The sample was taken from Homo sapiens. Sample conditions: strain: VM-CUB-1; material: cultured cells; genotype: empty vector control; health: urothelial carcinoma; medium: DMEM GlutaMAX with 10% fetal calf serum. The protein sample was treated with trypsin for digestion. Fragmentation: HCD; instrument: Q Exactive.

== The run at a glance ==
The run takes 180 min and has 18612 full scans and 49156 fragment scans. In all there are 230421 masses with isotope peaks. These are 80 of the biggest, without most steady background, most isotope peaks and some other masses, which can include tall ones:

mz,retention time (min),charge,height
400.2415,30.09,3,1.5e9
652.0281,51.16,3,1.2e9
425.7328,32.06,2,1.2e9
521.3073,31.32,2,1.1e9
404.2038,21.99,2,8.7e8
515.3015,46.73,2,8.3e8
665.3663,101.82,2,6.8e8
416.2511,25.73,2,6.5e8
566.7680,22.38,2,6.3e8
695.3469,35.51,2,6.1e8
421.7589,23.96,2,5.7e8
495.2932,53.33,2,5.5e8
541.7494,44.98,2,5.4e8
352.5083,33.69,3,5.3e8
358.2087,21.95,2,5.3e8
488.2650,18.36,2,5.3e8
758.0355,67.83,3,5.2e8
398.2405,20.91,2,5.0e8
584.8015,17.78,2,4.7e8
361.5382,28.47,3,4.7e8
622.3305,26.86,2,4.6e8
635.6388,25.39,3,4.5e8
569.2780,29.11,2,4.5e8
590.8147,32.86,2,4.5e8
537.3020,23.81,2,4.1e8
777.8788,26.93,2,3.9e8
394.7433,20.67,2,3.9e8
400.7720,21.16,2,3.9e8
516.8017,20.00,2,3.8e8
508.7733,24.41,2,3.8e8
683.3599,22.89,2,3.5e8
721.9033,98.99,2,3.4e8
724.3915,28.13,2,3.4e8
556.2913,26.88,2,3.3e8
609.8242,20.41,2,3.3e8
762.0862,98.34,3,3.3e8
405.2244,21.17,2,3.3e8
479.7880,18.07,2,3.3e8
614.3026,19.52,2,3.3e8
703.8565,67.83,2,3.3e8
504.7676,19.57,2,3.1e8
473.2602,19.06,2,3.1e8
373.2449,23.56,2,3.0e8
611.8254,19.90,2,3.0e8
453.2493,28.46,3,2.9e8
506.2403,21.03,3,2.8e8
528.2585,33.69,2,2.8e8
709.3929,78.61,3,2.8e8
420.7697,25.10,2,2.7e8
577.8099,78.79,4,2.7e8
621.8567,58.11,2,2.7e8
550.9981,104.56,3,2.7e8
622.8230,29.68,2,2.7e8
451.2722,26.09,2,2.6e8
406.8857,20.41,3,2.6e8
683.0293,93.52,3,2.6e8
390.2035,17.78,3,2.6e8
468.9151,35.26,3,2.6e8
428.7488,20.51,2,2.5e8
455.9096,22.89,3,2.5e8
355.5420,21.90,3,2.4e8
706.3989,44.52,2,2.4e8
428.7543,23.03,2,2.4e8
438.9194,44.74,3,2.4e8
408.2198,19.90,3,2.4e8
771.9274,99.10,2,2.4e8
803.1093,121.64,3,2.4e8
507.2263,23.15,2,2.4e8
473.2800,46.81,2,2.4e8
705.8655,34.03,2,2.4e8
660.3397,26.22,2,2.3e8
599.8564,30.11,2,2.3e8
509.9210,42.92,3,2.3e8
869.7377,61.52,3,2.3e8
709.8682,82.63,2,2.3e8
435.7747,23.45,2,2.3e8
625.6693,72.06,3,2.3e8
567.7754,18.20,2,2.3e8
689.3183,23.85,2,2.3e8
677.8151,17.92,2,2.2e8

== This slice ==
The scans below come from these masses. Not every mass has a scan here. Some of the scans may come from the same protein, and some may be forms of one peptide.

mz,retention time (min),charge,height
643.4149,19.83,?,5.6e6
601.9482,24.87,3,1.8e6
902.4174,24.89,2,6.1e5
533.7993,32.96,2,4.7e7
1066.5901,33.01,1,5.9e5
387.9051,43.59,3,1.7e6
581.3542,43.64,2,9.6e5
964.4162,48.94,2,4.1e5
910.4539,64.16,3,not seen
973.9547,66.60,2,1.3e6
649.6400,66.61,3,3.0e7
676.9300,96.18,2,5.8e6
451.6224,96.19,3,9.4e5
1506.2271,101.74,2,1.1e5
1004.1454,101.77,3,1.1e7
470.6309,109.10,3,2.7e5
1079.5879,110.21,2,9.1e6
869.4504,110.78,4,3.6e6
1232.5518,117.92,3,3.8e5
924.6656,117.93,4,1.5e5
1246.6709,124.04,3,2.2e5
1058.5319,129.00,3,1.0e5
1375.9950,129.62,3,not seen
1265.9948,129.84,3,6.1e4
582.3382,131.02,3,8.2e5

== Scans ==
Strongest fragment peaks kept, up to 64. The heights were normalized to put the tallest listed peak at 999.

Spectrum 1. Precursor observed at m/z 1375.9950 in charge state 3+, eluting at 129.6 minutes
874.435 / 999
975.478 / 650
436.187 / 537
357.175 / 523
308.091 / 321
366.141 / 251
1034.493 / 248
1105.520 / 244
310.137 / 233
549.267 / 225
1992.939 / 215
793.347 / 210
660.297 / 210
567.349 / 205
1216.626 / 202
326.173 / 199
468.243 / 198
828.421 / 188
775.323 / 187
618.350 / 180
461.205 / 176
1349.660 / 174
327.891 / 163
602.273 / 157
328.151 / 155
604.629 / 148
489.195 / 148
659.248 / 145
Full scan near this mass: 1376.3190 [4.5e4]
Proposed peptide: SYDDQLAQIAPETVPEDFILGIEDDTSSVTPVELKC(+57.02)E as its M+2 isotope - high
Annotated peaks:
y_2: 308.09
int. VPE: 326.17
int. PET: 328.15
int. DQL: 357.18
y_3: 436.19
int. PEDF: 489.20
y_4: 549.27
int. PVELK: 567.35
y_5-H2O: 660.30
b_7-H2O: 775.32
b_7: 793.35
y_7: 874.44
y_8: 975.48
b_9: 1034.49
b_10: 1105.52
y_12: 1349.66

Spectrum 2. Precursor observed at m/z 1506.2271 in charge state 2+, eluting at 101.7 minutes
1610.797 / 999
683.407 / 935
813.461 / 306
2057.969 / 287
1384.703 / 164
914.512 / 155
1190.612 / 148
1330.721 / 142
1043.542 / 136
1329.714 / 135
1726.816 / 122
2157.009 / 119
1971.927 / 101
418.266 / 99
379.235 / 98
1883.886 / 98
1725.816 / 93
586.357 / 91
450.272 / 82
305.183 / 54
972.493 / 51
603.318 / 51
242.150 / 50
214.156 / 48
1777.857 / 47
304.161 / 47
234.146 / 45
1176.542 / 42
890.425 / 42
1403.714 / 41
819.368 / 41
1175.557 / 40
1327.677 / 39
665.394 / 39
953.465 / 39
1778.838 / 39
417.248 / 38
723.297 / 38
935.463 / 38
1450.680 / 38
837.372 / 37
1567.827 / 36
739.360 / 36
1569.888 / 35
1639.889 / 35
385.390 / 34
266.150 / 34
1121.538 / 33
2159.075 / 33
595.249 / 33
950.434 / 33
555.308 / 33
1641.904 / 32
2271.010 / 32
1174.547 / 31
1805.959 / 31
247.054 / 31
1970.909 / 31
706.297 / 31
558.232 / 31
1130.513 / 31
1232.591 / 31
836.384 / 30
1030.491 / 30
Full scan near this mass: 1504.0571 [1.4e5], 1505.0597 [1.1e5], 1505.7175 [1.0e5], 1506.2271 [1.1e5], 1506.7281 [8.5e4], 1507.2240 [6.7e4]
Proposed peptide: FSFSGNTLVSSSADPEGHFETPIWIER as its M+1 isotope - very high
Annotated peaks:
y_2: 304.16
y_3: 417.25
y_4: 603.32
b_7-H2O: 723.30
y_6: 813.46
b_8-H2O: 836.38
b_8-NH3: 837.37
y_15-NH3++: 890.43
y_7: 914.51
b_9-H2O: 935.46
b_9: 953.47
y_8: 1043.54
y_9: 1190.61
y_10: 1327.68
y_11: 1384.70
y_13: 1610.80
y_14: 1725.82
y_14 13C: 1726.82
y_15-H2O: 1778.84
y_16: 1883.89
y_17: 1970.91
y_17 13C: 1971.93
y_18: 2057.97
y_19: 2157.01

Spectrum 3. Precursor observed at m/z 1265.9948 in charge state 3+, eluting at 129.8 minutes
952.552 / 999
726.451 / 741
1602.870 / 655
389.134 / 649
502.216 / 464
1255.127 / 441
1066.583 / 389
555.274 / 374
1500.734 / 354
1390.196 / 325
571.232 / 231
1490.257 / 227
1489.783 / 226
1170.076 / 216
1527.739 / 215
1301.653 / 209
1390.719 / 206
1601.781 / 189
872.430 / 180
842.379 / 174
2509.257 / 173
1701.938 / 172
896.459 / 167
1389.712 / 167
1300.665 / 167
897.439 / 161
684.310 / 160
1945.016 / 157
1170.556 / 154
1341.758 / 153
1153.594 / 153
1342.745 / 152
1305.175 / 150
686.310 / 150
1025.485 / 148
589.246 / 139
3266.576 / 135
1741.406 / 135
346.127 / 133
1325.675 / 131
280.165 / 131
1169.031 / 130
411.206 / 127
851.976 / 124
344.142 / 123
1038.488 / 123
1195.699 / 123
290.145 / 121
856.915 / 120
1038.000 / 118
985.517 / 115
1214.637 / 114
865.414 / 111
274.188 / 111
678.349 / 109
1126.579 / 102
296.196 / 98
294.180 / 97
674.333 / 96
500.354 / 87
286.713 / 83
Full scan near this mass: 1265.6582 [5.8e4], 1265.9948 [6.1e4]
Proposed peptide: ISIPMC(+57.02)LSLGLVGLSFC(+57.02)GADVGGFFKNPEPELLVR as its M+3 isotope - high
Annotated peaks:
y_2: 274.19
b_3-H2O: 296.20
int. PMC(+57.02): 389.13
y_4: 500.35
int. IPMC(+57.02): 502.22
int. PMC(+57.02)LS: 589.25
b_6-H2O: 684.31
y_6: 726.45
y_8: 952.55
y_9: 1066.58
y_20++: 1126.58
y_21++: 1170.08
y_23++: 1255.13
y_11: 1341.76
y_26++: 1389.71
y_28++: 1489.78
y_14: 1602.87
y_15: 1701.94
y_18: 1945.02
y_23: 2509.26

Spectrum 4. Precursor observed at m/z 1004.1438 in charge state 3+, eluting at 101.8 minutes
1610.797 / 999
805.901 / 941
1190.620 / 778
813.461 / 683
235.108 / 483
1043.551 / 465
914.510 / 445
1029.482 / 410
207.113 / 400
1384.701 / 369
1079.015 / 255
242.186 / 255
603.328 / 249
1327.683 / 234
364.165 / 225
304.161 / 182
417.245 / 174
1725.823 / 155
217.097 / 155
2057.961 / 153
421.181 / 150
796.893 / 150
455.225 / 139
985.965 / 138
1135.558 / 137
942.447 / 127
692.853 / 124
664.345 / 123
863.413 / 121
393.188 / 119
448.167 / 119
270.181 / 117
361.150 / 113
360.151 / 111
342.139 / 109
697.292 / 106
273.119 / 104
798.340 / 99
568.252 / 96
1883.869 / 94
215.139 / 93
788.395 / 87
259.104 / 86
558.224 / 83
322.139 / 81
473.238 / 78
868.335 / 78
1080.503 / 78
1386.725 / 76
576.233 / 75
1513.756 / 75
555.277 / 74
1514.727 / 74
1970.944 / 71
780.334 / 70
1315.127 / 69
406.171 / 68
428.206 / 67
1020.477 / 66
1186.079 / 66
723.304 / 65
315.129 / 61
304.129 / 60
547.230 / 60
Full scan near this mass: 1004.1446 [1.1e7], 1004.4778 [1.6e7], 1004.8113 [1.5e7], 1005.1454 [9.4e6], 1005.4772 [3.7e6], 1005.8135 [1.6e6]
Proposed peptide: FSFSGNTLVSSSADPEGHFETPIWIER - very high
Annotated peaks:
a_2: 207.11
int. TL: 215.14
b_2-H2O: 217.10
b_2: 235.11
int. SGN: 259.10
int. GNT: 273.12
int. SFS-H2O: 304.13
y_2: 304.16
int. SFS: 322.14
int. SGNT: 360.15
b_3-H2O: 364.17
int. FSGN: 406.17
y_3: 417.25
int. PEGH: 421.18
int. PEGHF: 568.25
y_4: 603.33
y_10++: 664.35
y_11++: 692.85
int. PEGHFE: 697.29
b_7-H2O: 723.30
y_13-H2O++: 796.89
y_13++: 805.90
y_6: 813.46
y_14++: 863.41
y_7: 914.51
y_16++: 942.45
y_17++: 985.97
y_18-H2O++: 1020.48
y_18++: 1029.48
y_8: 1043.55
y_19++: 1079.02
y_20++: 1135.56
y_21++: 1186.08
y_9: 1190.62
y_24++: 1315.13
y_10: 1327.68
y_11: 1384.70
y_12: 1513.76
y_13: 1610.80
y_14: 1725.82
y_18: 2057.96

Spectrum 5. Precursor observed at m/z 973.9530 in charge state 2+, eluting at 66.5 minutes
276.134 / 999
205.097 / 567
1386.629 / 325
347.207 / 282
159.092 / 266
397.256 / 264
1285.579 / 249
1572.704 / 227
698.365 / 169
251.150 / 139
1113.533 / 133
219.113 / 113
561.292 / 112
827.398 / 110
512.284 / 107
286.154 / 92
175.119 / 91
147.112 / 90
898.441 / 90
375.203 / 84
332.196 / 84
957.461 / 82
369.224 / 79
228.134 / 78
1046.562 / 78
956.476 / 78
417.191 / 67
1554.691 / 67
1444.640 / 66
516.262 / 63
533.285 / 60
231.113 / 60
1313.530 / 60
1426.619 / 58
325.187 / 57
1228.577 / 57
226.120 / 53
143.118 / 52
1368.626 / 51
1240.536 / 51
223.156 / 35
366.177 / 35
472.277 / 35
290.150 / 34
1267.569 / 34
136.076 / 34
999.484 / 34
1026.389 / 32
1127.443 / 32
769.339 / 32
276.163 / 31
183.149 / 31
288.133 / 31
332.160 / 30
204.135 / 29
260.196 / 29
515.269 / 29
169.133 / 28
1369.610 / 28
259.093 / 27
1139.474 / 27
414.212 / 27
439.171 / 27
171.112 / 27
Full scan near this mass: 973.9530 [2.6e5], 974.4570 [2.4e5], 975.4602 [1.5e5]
Proposed peptide: FGAVWTGDNTAEWDHLK - very high
Annotated peaks:
int. AV-CO: 143.12
y_1: 147.11
imm W: 159.09
int. AV: 171.11
b_2: 205.10
int. HL-CO: 223.16
int. GAV: 228.13
int. HL: 251.15
y_2: 260.20
b_3: 276.13
int. VW: 286.15
int. WT: 288.13
a_4: 347.21
int. DHL: 366.18
b_4: 375.20
y_3: 397.26
int. GAVW: 414.21
int. WDH: 439.17
y_4: 512.28
y_5: 698.37
y_6: 827.40
y_7: 898.44
y_8: 999.48
y_9: 1113.53
y_10: 1228.58
y_11-H2O: 1267.57
y_11: 1285.58
y_12-H2O: 1368.63
y_12-NH3: 1369.61
y_12: 1386.63
y_13-H2O: 1554.69
y_13: 1572.70

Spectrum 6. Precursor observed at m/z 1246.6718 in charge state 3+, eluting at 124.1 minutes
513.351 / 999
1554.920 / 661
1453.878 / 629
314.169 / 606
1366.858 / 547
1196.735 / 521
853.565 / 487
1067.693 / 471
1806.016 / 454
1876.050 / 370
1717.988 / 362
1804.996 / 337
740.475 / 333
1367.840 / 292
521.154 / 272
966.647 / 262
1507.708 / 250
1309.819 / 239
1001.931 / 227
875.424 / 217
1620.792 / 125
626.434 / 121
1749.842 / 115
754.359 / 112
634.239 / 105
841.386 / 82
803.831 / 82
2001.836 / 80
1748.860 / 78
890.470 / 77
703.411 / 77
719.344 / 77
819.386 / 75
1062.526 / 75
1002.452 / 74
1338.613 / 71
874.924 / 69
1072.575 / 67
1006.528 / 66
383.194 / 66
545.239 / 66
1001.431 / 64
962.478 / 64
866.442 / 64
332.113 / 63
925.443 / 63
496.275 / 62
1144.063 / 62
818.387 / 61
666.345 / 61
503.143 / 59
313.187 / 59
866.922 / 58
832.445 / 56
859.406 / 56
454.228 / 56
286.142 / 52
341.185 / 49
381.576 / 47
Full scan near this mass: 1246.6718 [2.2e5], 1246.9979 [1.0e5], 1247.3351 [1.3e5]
Proposed peptide: IAELC(+57.02)ANSIKDYELQLASYTSGLETLLNIPIKR as its M+1 isotope - high
Annotated peaks:
int. QLA: 313.19
b_3: 314.17
y_4: 513.35
y_5: 626.43
y_6: 740.48
b_13++: 754.36
b_8-H2O: 841.39
y_7: 853.57
b_8: 859.41
b_15++: 874.92
b_15++ 13C: 875.42
y_8: 966.65
y_9: 1067.69
y_10: 1196.74
y_11: 1309.82
y_13: 1453.88
b_13: 1507.71
y_14: 1554.92
b_14: 1620.79
y_15: 1717.99
b_15: 1748.86
y_17: 1876.05

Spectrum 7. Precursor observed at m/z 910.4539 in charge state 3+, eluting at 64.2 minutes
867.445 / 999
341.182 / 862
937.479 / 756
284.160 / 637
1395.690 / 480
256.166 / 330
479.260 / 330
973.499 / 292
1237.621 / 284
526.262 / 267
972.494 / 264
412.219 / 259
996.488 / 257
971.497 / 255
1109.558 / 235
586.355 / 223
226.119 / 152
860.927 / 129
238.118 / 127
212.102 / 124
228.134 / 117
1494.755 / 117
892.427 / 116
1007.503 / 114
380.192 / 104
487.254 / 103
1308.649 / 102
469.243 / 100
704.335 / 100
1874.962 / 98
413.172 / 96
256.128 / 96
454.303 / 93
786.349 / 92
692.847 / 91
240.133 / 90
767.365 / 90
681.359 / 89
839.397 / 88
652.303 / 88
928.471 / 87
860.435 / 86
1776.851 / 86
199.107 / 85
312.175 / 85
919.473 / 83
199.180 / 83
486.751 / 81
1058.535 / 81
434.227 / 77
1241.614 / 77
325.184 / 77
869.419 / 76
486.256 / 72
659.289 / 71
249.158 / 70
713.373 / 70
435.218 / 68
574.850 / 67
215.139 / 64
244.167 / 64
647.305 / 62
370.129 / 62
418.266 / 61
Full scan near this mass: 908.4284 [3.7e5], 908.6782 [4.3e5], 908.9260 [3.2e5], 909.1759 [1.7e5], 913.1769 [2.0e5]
Proposed peptide: (+42.01)-AAVGAGGSTAAPGPGAVSAGALEPGTASAAHR - high
Annotated peaks:
int. GPG: 212.10
int. APG: 226.12
int. AVG: 228.13
int. PGT-H2O: 238.12
int. AAP: 240.13
int. PGT: 256.13
a_3: 256.17
b_3: 284.16
y_2: 312.18
int. PGAV: 325.18
b_4: 341.18
int. PGPGA: 380.19
b_5: 412.22
y_9++: 434.23
b_6: 469.24
int. PGPGAV: 479.26
b_7: 526.26
y_7: 713.37
b_10-H2O: 767.37
y_19++: 860.44
y_9: 867.45
y_21-H2O++: 928.47
y_21++: 937.48
y_10: 996.49
y_11: 1109.56
y_13: 1237.62
y_14: 1308.65
y_15: 1395.69
y_16: 1494.76

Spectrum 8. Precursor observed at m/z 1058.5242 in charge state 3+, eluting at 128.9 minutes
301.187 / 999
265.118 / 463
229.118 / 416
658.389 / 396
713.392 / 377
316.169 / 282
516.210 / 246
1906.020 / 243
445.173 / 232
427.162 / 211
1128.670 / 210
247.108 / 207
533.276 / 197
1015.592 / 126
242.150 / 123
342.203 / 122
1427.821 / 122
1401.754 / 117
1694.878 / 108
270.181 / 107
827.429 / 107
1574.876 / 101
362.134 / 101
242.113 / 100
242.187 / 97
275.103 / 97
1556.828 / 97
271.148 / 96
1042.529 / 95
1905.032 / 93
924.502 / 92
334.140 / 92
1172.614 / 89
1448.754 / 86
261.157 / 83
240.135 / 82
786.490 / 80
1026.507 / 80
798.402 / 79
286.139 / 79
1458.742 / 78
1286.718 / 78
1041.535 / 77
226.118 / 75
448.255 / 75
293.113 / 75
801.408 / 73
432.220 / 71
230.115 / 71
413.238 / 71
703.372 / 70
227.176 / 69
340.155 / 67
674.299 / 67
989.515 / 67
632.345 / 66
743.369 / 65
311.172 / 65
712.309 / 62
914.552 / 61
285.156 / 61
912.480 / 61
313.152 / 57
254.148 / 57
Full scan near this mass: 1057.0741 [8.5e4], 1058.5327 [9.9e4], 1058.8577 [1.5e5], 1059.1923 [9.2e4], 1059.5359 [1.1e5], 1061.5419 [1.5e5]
Proposed peptide: EYSTAVDMWSVGC(+57.02)IFGELLTQKPLFPGK - high
Annotated peaks:
a_2: 265.12
b_2-H2O: 275.10
int. AVD: 286.14
b_2: 293.11
y_3: 301.19
int. FGE: 334.14
b_3-H2O: 362.13
int. GELL: 413.24
y_4: 448.26
y_6: 658.39
y_7: 786.49
y_8: 914.55
y_16++: 924.50
y_9: 1015.59
y_10: 1128.67
y_13: 1427.82
y_14: 1574.88
y_17: 1905.03

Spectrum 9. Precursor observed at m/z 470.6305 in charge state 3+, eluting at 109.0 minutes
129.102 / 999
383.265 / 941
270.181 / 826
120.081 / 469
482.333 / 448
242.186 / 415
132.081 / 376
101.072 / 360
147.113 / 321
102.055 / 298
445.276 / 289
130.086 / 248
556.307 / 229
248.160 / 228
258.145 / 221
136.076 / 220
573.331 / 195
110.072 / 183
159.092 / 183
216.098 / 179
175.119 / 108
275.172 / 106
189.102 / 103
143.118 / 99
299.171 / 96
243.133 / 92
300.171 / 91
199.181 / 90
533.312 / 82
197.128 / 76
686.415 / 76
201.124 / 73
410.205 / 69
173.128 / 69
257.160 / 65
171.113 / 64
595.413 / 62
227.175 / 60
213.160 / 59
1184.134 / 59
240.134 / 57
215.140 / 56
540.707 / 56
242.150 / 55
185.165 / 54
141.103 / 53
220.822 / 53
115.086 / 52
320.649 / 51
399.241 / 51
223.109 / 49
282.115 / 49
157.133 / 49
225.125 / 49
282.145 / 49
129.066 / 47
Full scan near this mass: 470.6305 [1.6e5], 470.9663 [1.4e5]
Proposed peptide: (+57.02)-VLLVLELQGLQK - moderate
Annotated peaks:
imm Q: 101.07
imm E: 102.06
a_1: 129.10
y_1-NH3: 130.09
int. GL-CO: 143.12
y_1: 147.11
int. GL: 171.11
int. LV-CO: 185.17
int. LL-CO: 199.18
int. LV: 213.16
int. LE-CO: 215.14
int. LE-H2O: 225.13
int. LL: 227.18
int. LQ: 242.15
a_2: 242.19
int. LE: 243.13
y_2-H2O: 257.16
y_2-NH3: 258.15
b_2: 270.18
y_2: 275.17
int. LQG: 299.17
b_3: 383.27
y_4: 445.28
b_4: 482.33
y_5-NH3: 556.31
y_5: 573.33
b_5: 595.41
y_6: 686.42

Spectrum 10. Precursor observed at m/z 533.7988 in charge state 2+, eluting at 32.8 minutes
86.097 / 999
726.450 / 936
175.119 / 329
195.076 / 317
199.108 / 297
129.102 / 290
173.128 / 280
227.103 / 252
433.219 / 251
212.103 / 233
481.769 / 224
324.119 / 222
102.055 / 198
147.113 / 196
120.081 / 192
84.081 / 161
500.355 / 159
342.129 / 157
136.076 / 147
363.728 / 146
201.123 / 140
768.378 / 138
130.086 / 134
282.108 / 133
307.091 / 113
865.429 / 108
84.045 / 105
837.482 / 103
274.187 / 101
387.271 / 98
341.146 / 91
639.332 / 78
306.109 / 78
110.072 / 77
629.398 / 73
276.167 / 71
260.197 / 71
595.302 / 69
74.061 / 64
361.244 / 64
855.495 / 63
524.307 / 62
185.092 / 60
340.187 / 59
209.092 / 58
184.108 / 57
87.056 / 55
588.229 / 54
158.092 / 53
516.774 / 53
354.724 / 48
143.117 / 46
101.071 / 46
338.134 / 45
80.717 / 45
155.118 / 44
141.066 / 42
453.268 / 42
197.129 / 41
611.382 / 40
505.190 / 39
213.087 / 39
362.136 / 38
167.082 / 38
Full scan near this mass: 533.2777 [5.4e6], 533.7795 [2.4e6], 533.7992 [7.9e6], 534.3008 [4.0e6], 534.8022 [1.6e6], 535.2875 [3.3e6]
Proposed peptide: NPEPELLVR - very high
Annotated peaks:
imm E-H2O: 84.05
imm L/I: 86.10
a_1: 87.06
imm E: 102.06
y_1-NH3: 158.09
y_1: 175.12
a_2: 184.11
b_2-NH3: 195.08
int. PE-CO: 199.11
int. PE-H2O: 209.09
b_2: 212.10
int. PE: 227.10
y_2: 274.19
b_3-NH3: 324.12
int. PEL: 340.19
b_3: 341.15
y_6-H2O++: 354.72
y_6++: 363.73
y_3: 387.27
int. PELL: 453.27
y_4: 500.36
y_5-H2O: 611.38
y_5: 629.40
y_6: 726.45
y_7-H2O: 837.48
y_7: 855.50

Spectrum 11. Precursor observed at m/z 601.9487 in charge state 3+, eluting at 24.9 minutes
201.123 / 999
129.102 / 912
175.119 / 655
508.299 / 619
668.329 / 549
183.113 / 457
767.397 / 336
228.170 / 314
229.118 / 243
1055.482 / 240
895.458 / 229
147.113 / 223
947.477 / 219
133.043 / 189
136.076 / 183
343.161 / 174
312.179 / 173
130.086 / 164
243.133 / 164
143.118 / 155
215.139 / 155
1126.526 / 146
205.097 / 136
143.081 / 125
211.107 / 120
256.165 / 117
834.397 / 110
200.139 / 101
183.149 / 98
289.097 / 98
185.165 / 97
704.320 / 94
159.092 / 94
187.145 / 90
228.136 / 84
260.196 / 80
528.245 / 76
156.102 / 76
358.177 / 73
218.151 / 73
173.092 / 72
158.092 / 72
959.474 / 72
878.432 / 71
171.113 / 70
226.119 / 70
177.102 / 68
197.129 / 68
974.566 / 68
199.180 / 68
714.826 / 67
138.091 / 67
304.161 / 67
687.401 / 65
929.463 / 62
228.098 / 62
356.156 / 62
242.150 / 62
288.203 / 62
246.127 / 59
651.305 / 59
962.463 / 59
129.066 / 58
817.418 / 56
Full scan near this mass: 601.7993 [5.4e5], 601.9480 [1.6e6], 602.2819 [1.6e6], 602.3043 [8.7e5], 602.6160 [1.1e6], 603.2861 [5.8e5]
Proposed peptide: EVFGSGTAC(+57.02)QVC(+57.02)PVHR - very high
Annotated peaks:
imm C(cam): 133.04
y_1-NH3: 158.09
int. TA: 173.09
y_1: 175.12
int. FG-CO: 177.10
int. PV: 197.13
int. QV-CO: 200.14
a_2: 201.12
int. FG: 205.10
b_2-H2O: 211.11
int. QV: 228.14
b_2: 229.12
int. C(+57.02)Q: 289.10
y_2: 312.18
b_3-H2O: 358.18
y_4: 508.30
y_8++: 528.25
y_5-NH3: 651.31
y_5: 668.33
y_13++: 714.83
y_6: 767.40
y_7-NH3: 878.43
y_7: 895.46
y_8: 1055.48
y_9: 1126.53

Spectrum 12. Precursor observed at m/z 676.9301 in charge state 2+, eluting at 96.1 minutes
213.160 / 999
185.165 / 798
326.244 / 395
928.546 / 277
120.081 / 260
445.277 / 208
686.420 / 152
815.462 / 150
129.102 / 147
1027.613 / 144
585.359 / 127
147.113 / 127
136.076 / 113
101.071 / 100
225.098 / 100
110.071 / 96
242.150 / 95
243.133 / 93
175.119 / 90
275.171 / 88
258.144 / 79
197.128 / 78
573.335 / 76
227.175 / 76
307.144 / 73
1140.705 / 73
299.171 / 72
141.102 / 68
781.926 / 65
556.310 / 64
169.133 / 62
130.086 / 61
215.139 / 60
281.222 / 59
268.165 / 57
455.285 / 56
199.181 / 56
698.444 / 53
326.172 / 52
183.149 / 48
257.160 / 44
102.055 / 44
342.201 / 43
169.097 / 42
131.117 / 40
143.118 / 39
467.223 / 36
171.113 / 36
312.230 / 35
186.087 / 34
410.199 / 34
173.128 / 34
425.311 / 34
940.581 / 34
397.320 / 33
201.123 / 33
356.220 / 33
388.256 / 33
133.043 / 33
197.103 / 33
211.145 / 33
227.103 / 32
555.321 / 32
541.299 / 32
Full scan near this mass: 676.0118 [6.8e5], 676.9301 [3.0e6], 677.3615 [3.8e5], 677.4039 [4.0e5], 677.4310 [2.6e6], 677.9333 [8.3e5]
Proposed peptide: VLLVLELQGLQK - very high
Annotated peaks:
imm Q: 101.07
imm E: 102.06
y_1-H2O: 129.10
y_1-NH3: 130.09
int. GL-CO: 143.12
y_1: 147.11
int. GL: 171.11
a_2: 185.17
int. QG: 186.09
int. LL-CO: 199.18
b_2: 213.16
int. LE-CO: 215.14
int. LL: 227.18
int. LQ: 242.15
int. LE: 243.13
y_2-H2O: 257.16
y_2-NH3: 258.14
y_2: 275.17
int. LQG: 299.17
b_3: 326.24
int. VLE: 342.20
int. LEL: 356.22
y_3: 388.26
a_4: 397.32
b_4: 425.31
y_4: 445.28
int. LVLE: 455.29
y_5-NH3: 556.31
y_5: 573.34
y_6: 686.42
y_7: 815.46
y_8: 928.55
y_9: 1027.61
y_10: 1140.71

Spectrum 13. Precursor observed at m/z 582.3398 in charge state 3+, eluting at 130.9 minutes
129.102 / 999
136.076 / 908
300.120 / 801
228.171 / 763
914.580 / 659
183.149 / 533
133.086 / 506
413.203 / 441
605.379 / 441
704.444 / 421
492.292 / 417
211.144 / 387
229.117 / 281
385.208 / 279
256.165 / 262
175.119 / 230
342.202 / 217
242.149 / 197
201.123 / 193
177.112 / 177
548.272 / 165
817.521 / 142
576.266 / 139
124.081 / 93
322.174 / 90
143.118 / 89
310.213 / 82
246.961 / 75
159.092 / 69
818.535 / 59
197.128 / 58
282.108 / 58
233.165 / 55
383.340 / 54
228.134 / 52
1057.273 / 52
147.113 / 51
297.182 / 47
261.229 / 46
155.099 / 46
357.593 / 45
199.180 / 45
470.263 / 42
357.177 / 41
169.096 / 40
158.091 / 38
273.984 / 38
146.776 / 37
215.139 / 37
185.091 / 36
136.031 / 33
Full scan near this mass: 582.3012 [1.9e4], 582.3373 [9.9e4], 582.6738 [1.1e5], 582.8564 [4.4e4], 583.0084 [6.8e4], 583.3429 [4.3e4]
Proposed peptide: unidentified

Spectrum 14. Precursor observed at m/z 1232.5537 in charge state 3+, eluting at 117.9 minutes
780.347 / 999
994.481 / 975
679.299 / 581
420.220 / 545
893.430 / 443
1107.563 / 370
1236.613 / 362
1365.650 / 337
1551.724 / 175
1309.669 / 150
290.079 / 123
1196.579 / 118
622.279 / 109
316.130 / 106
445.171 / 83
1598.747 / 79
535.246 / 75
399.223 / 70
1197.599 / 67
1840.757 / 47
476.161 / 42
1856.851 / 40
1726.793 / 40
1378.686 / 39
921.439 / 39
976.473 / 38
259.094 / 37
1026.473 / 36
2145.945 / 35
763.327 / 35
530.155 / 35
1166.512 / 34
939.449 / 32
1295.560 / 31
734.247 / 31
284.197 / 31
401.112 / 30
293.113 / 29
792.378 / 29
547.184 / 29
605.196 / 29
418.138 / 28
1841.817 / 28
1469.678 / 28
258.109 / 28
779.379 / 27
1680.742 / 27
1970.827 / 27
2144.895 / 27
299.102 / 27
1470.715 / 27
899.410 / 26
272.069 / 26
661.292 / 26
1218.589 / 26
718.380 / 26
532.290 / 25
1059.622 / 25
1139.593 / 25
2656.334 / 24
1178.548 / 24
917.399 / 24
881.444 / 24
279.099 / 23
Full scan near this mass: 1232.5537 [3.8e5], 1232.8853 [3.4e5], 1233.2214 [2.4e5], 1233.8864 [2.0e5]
Proposed peptide: GLIDYETFKELC(+57.02)EQEC(+57.02)EWEEITITGSDGSTR - very high
Annotated peaks:
int. EQ: 258.11
int. EE: 259.09
int. C(+57.02)E-H2O: 272.07
int. DY: 279.10
b_3: 284.20
int. C(+57.02)E: 290.08
int. YE: 293.11
int. EW: 316.13
b_4: 399.22
int. C(+57.02)EQ: 418.14
y_4: 420.22
int. EWE: 445.17
int. C(+57.02)EW: 476.16
y_5: 535.25
int. C(+57.02)EQE: 547.18
y_6: 622.28
y_7-H2O: 661.29
y_7: 679.30
y_8-NH3: 763.33
y_8: 780.35
b_7: 792.38
y_9: 893.43
b_8-H2O: 921.44
b_8: 939.45
y_10-H2O: 976.47
y_10: 994.48
y_11: 1107.56
b_10: 1196.58
y_12-H2O: 1218.59
y_12: 1236.61
b_11: 1309.67
y_13: 1365.65
b_12: 1469.68
y_14: 1551.72
b_13: 1598.75
b_14: 1726.79
b_17: 2144.90

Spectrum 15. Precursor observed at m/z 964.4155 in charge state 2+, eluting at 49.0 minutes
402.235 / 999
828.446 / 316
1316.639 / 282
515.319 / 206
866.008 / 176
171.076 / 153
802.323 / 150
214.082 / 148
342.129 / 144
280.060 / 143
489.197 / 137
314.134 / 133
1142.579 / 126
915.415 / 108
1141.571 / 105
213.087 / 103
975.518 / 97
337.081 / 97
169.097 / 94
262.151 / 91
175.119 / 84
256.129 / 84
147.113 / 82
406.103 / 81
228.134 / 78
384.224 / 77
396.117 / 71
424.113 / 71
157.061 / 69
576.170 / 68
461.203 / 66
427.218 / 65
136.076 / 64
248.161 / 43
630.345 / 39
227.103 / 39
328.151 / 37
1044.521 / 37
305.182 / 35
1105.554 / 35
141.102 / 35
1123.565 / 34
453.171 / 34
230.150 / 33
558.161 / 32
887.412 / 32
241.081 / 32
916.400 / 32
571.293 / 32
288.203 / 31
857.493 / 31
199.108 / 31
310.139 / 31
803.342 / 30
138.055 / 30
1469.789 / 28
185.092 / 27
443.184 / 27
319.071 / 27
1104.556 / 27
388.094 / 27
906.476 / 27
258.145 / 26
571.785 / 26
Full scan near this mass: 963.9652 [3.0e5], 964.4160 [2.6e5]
Proposed peptide: SC(+57.02)GSSMPDEFPTDIPGTK as its M+2 isotope - very high
Annotated peaks:
y_1: 147.11
y_2-H2O: 230.15
y_2: 248.16
int. PGT: 256.13
y_3: 305.18
int. PTD: 314.13
int. PDE: 342.13
y_4-H2O: 384.22
y_4: 402.24
int. PTDI: 427.22
int. FPTD: 461.20
int. PDEF: 489.20
y_5: 515.32
y_6: 630.35
y_8: 828.45
y_9: 975.52
y_10: 1104.56
y_10 13C: 1105.55
y_12: 1316.64

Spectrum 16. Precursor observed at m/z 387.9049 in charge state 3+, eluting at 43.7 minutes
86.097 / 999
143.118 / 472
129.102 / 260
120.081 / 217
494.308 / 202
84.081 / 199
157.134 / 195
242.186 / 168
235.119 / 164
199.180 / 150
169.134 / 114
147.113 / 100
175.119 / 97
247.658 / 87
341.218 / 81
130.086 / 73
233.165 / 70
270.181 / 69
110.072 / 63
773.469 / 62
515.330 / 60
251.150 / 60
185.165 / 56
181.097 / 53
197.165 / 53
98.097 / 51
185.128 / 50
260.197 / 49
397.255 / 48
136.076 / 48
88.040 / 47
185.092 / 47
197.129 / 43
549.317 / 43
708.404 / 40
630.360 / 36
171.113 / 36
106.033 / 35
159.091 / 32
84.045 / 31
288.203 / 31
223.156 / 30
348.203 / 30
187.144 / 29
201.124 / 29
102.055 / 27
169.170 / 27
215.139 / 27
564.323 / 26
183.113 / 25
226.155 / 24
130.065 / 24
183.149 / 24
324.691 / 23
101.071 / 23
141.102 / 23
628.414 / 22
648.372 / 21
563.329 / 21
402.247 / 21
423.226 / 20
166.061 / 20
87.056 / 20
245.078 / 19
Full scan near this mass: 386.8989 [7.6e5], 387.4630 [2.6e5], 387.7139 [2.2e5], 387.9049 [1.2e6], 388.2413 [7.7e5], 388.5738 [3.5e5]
Proposed peptide: (+57.02)-LVAIVDPHIK - high
Annotated peaks:
imm K-NH3: 84.08
imm L/I: 86.10
imm D: 88.04
imm H: 110.07
y_1-H2O: 129.10
y_1-NH3: 130.09
a_1: 143.12
y_1: 147.11
int. AI-CO: 157.13
b_1: 171.11
int. AI: 185.13
int. HI-CO: 223.16
int. PH: 235.12
a_2: 242.19
y_4++: 247.66
int. HI: 251.15
y_2: 260.20
b_2: 270.18
b_3: 341.22
int. PHI: 348.20
y_3: 397.26
y_7-H2O++: 402.25
y_4: 494.31
y_6: 708.40

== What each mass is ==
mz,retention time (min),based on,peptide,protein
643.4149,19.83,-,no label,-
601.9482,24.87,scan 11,EVFGSGTAC(+57.02)QVC(+57.02)PVHR,BCAT2
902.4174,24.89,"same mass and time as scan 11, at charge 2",EVFGSGTAC(+57.02)QVC(+57.02)PVHR,BCAT2
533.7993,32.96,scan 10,NPEPELLVR,GANAB
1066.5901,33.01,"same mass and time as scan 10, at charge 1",NPEPELLVR,GANAB
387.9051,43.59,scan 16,(+57.02)-LVAIVDPHIK,GANAB
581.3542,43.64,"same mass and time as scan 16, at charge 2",(+57.02)-LVAIVDPHIK,GANAB
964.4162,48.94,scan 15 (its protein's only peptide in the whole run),SC(+57.02)GSSMPDEFPTDIPGTK as its M+2 isotope,EIF2S3B (rests on one peptide)
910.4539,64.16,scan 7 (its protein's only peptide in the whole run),(+42.01)-AAVGAGGSTAAPGPGAVSAGALEPGTASAAHR,SLC35A2 (rests on one peptide)
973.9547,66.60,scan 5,FGAVWTGDNTAEWDHLK,GANAB
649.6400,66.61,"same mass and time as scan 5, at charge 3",FGAVWTGDNTAEWDHLK,GANAB
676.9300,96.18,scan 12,VLLVLELQGLQK,GANAB
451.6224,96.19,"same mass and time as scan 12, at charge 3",VLLVLELQGLQK,GANAB
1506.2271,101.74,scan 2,FSFSGNTLVSSSADPEGHFETPIWIER as its M+1 isotope,GANAB
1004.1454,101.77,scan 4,FSFSGNTLVSSSADPEGHFETPIWIER,GANAB
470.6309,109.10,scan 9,(+57.02)-VLLVLELQGLQK (uncertain),"GANAB, if the peptide is right"
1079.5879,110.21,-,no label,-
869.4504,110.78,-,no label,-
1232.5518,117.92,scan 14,GLIDYETFKELC(+57.02)EQEC(+57.02)EWEEITITGSDGSTR,DSP
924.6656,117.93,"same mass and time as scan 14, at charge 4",GLIDYETFKELC(+57.02)EQEC(+57.02)EWEEITITGSDGSTR,DSP
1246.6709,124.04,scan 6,IAELC(+57.02)ANSIKDYELQLASYTSGLETLLNIPIKR as its M+1 isotope,DSP
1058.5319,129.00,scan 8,EYSTAVDMWSVGC(+57.02)IFGELLTQKPLFPGK,CDK11B
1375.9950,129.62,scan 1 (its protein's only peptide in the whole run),SYDDQLAQIAPETVPEDFILGIEDDTSSVTPVELKC(+57.02)E as its M+2 isotope,MALSU1 (rests on one peptide)
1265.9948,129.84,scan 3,ISIPMC(+57.02)LSLGLVGLSFC(+57.02)GADVGGFFKNPEPELLVR as its M+3 isotope,GANAB
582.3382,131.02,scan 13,no label,-

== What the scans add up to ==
- Scans 2, 3, 4, 5, 10, 12 and 16: 6 peptides of Neutral alpha-glucosidase AB (GANAB, Q14697). These scans cover residues 85-96, 463-472, 611-662 and 865-891 of its 944 residues. Scan 9 may belong here too.
- Scans 6 and 14: 2 peptides of Desmoplakin (DSP, P15924). These scans cover residues 950-982 and 2486-2516 of its 2871 residues.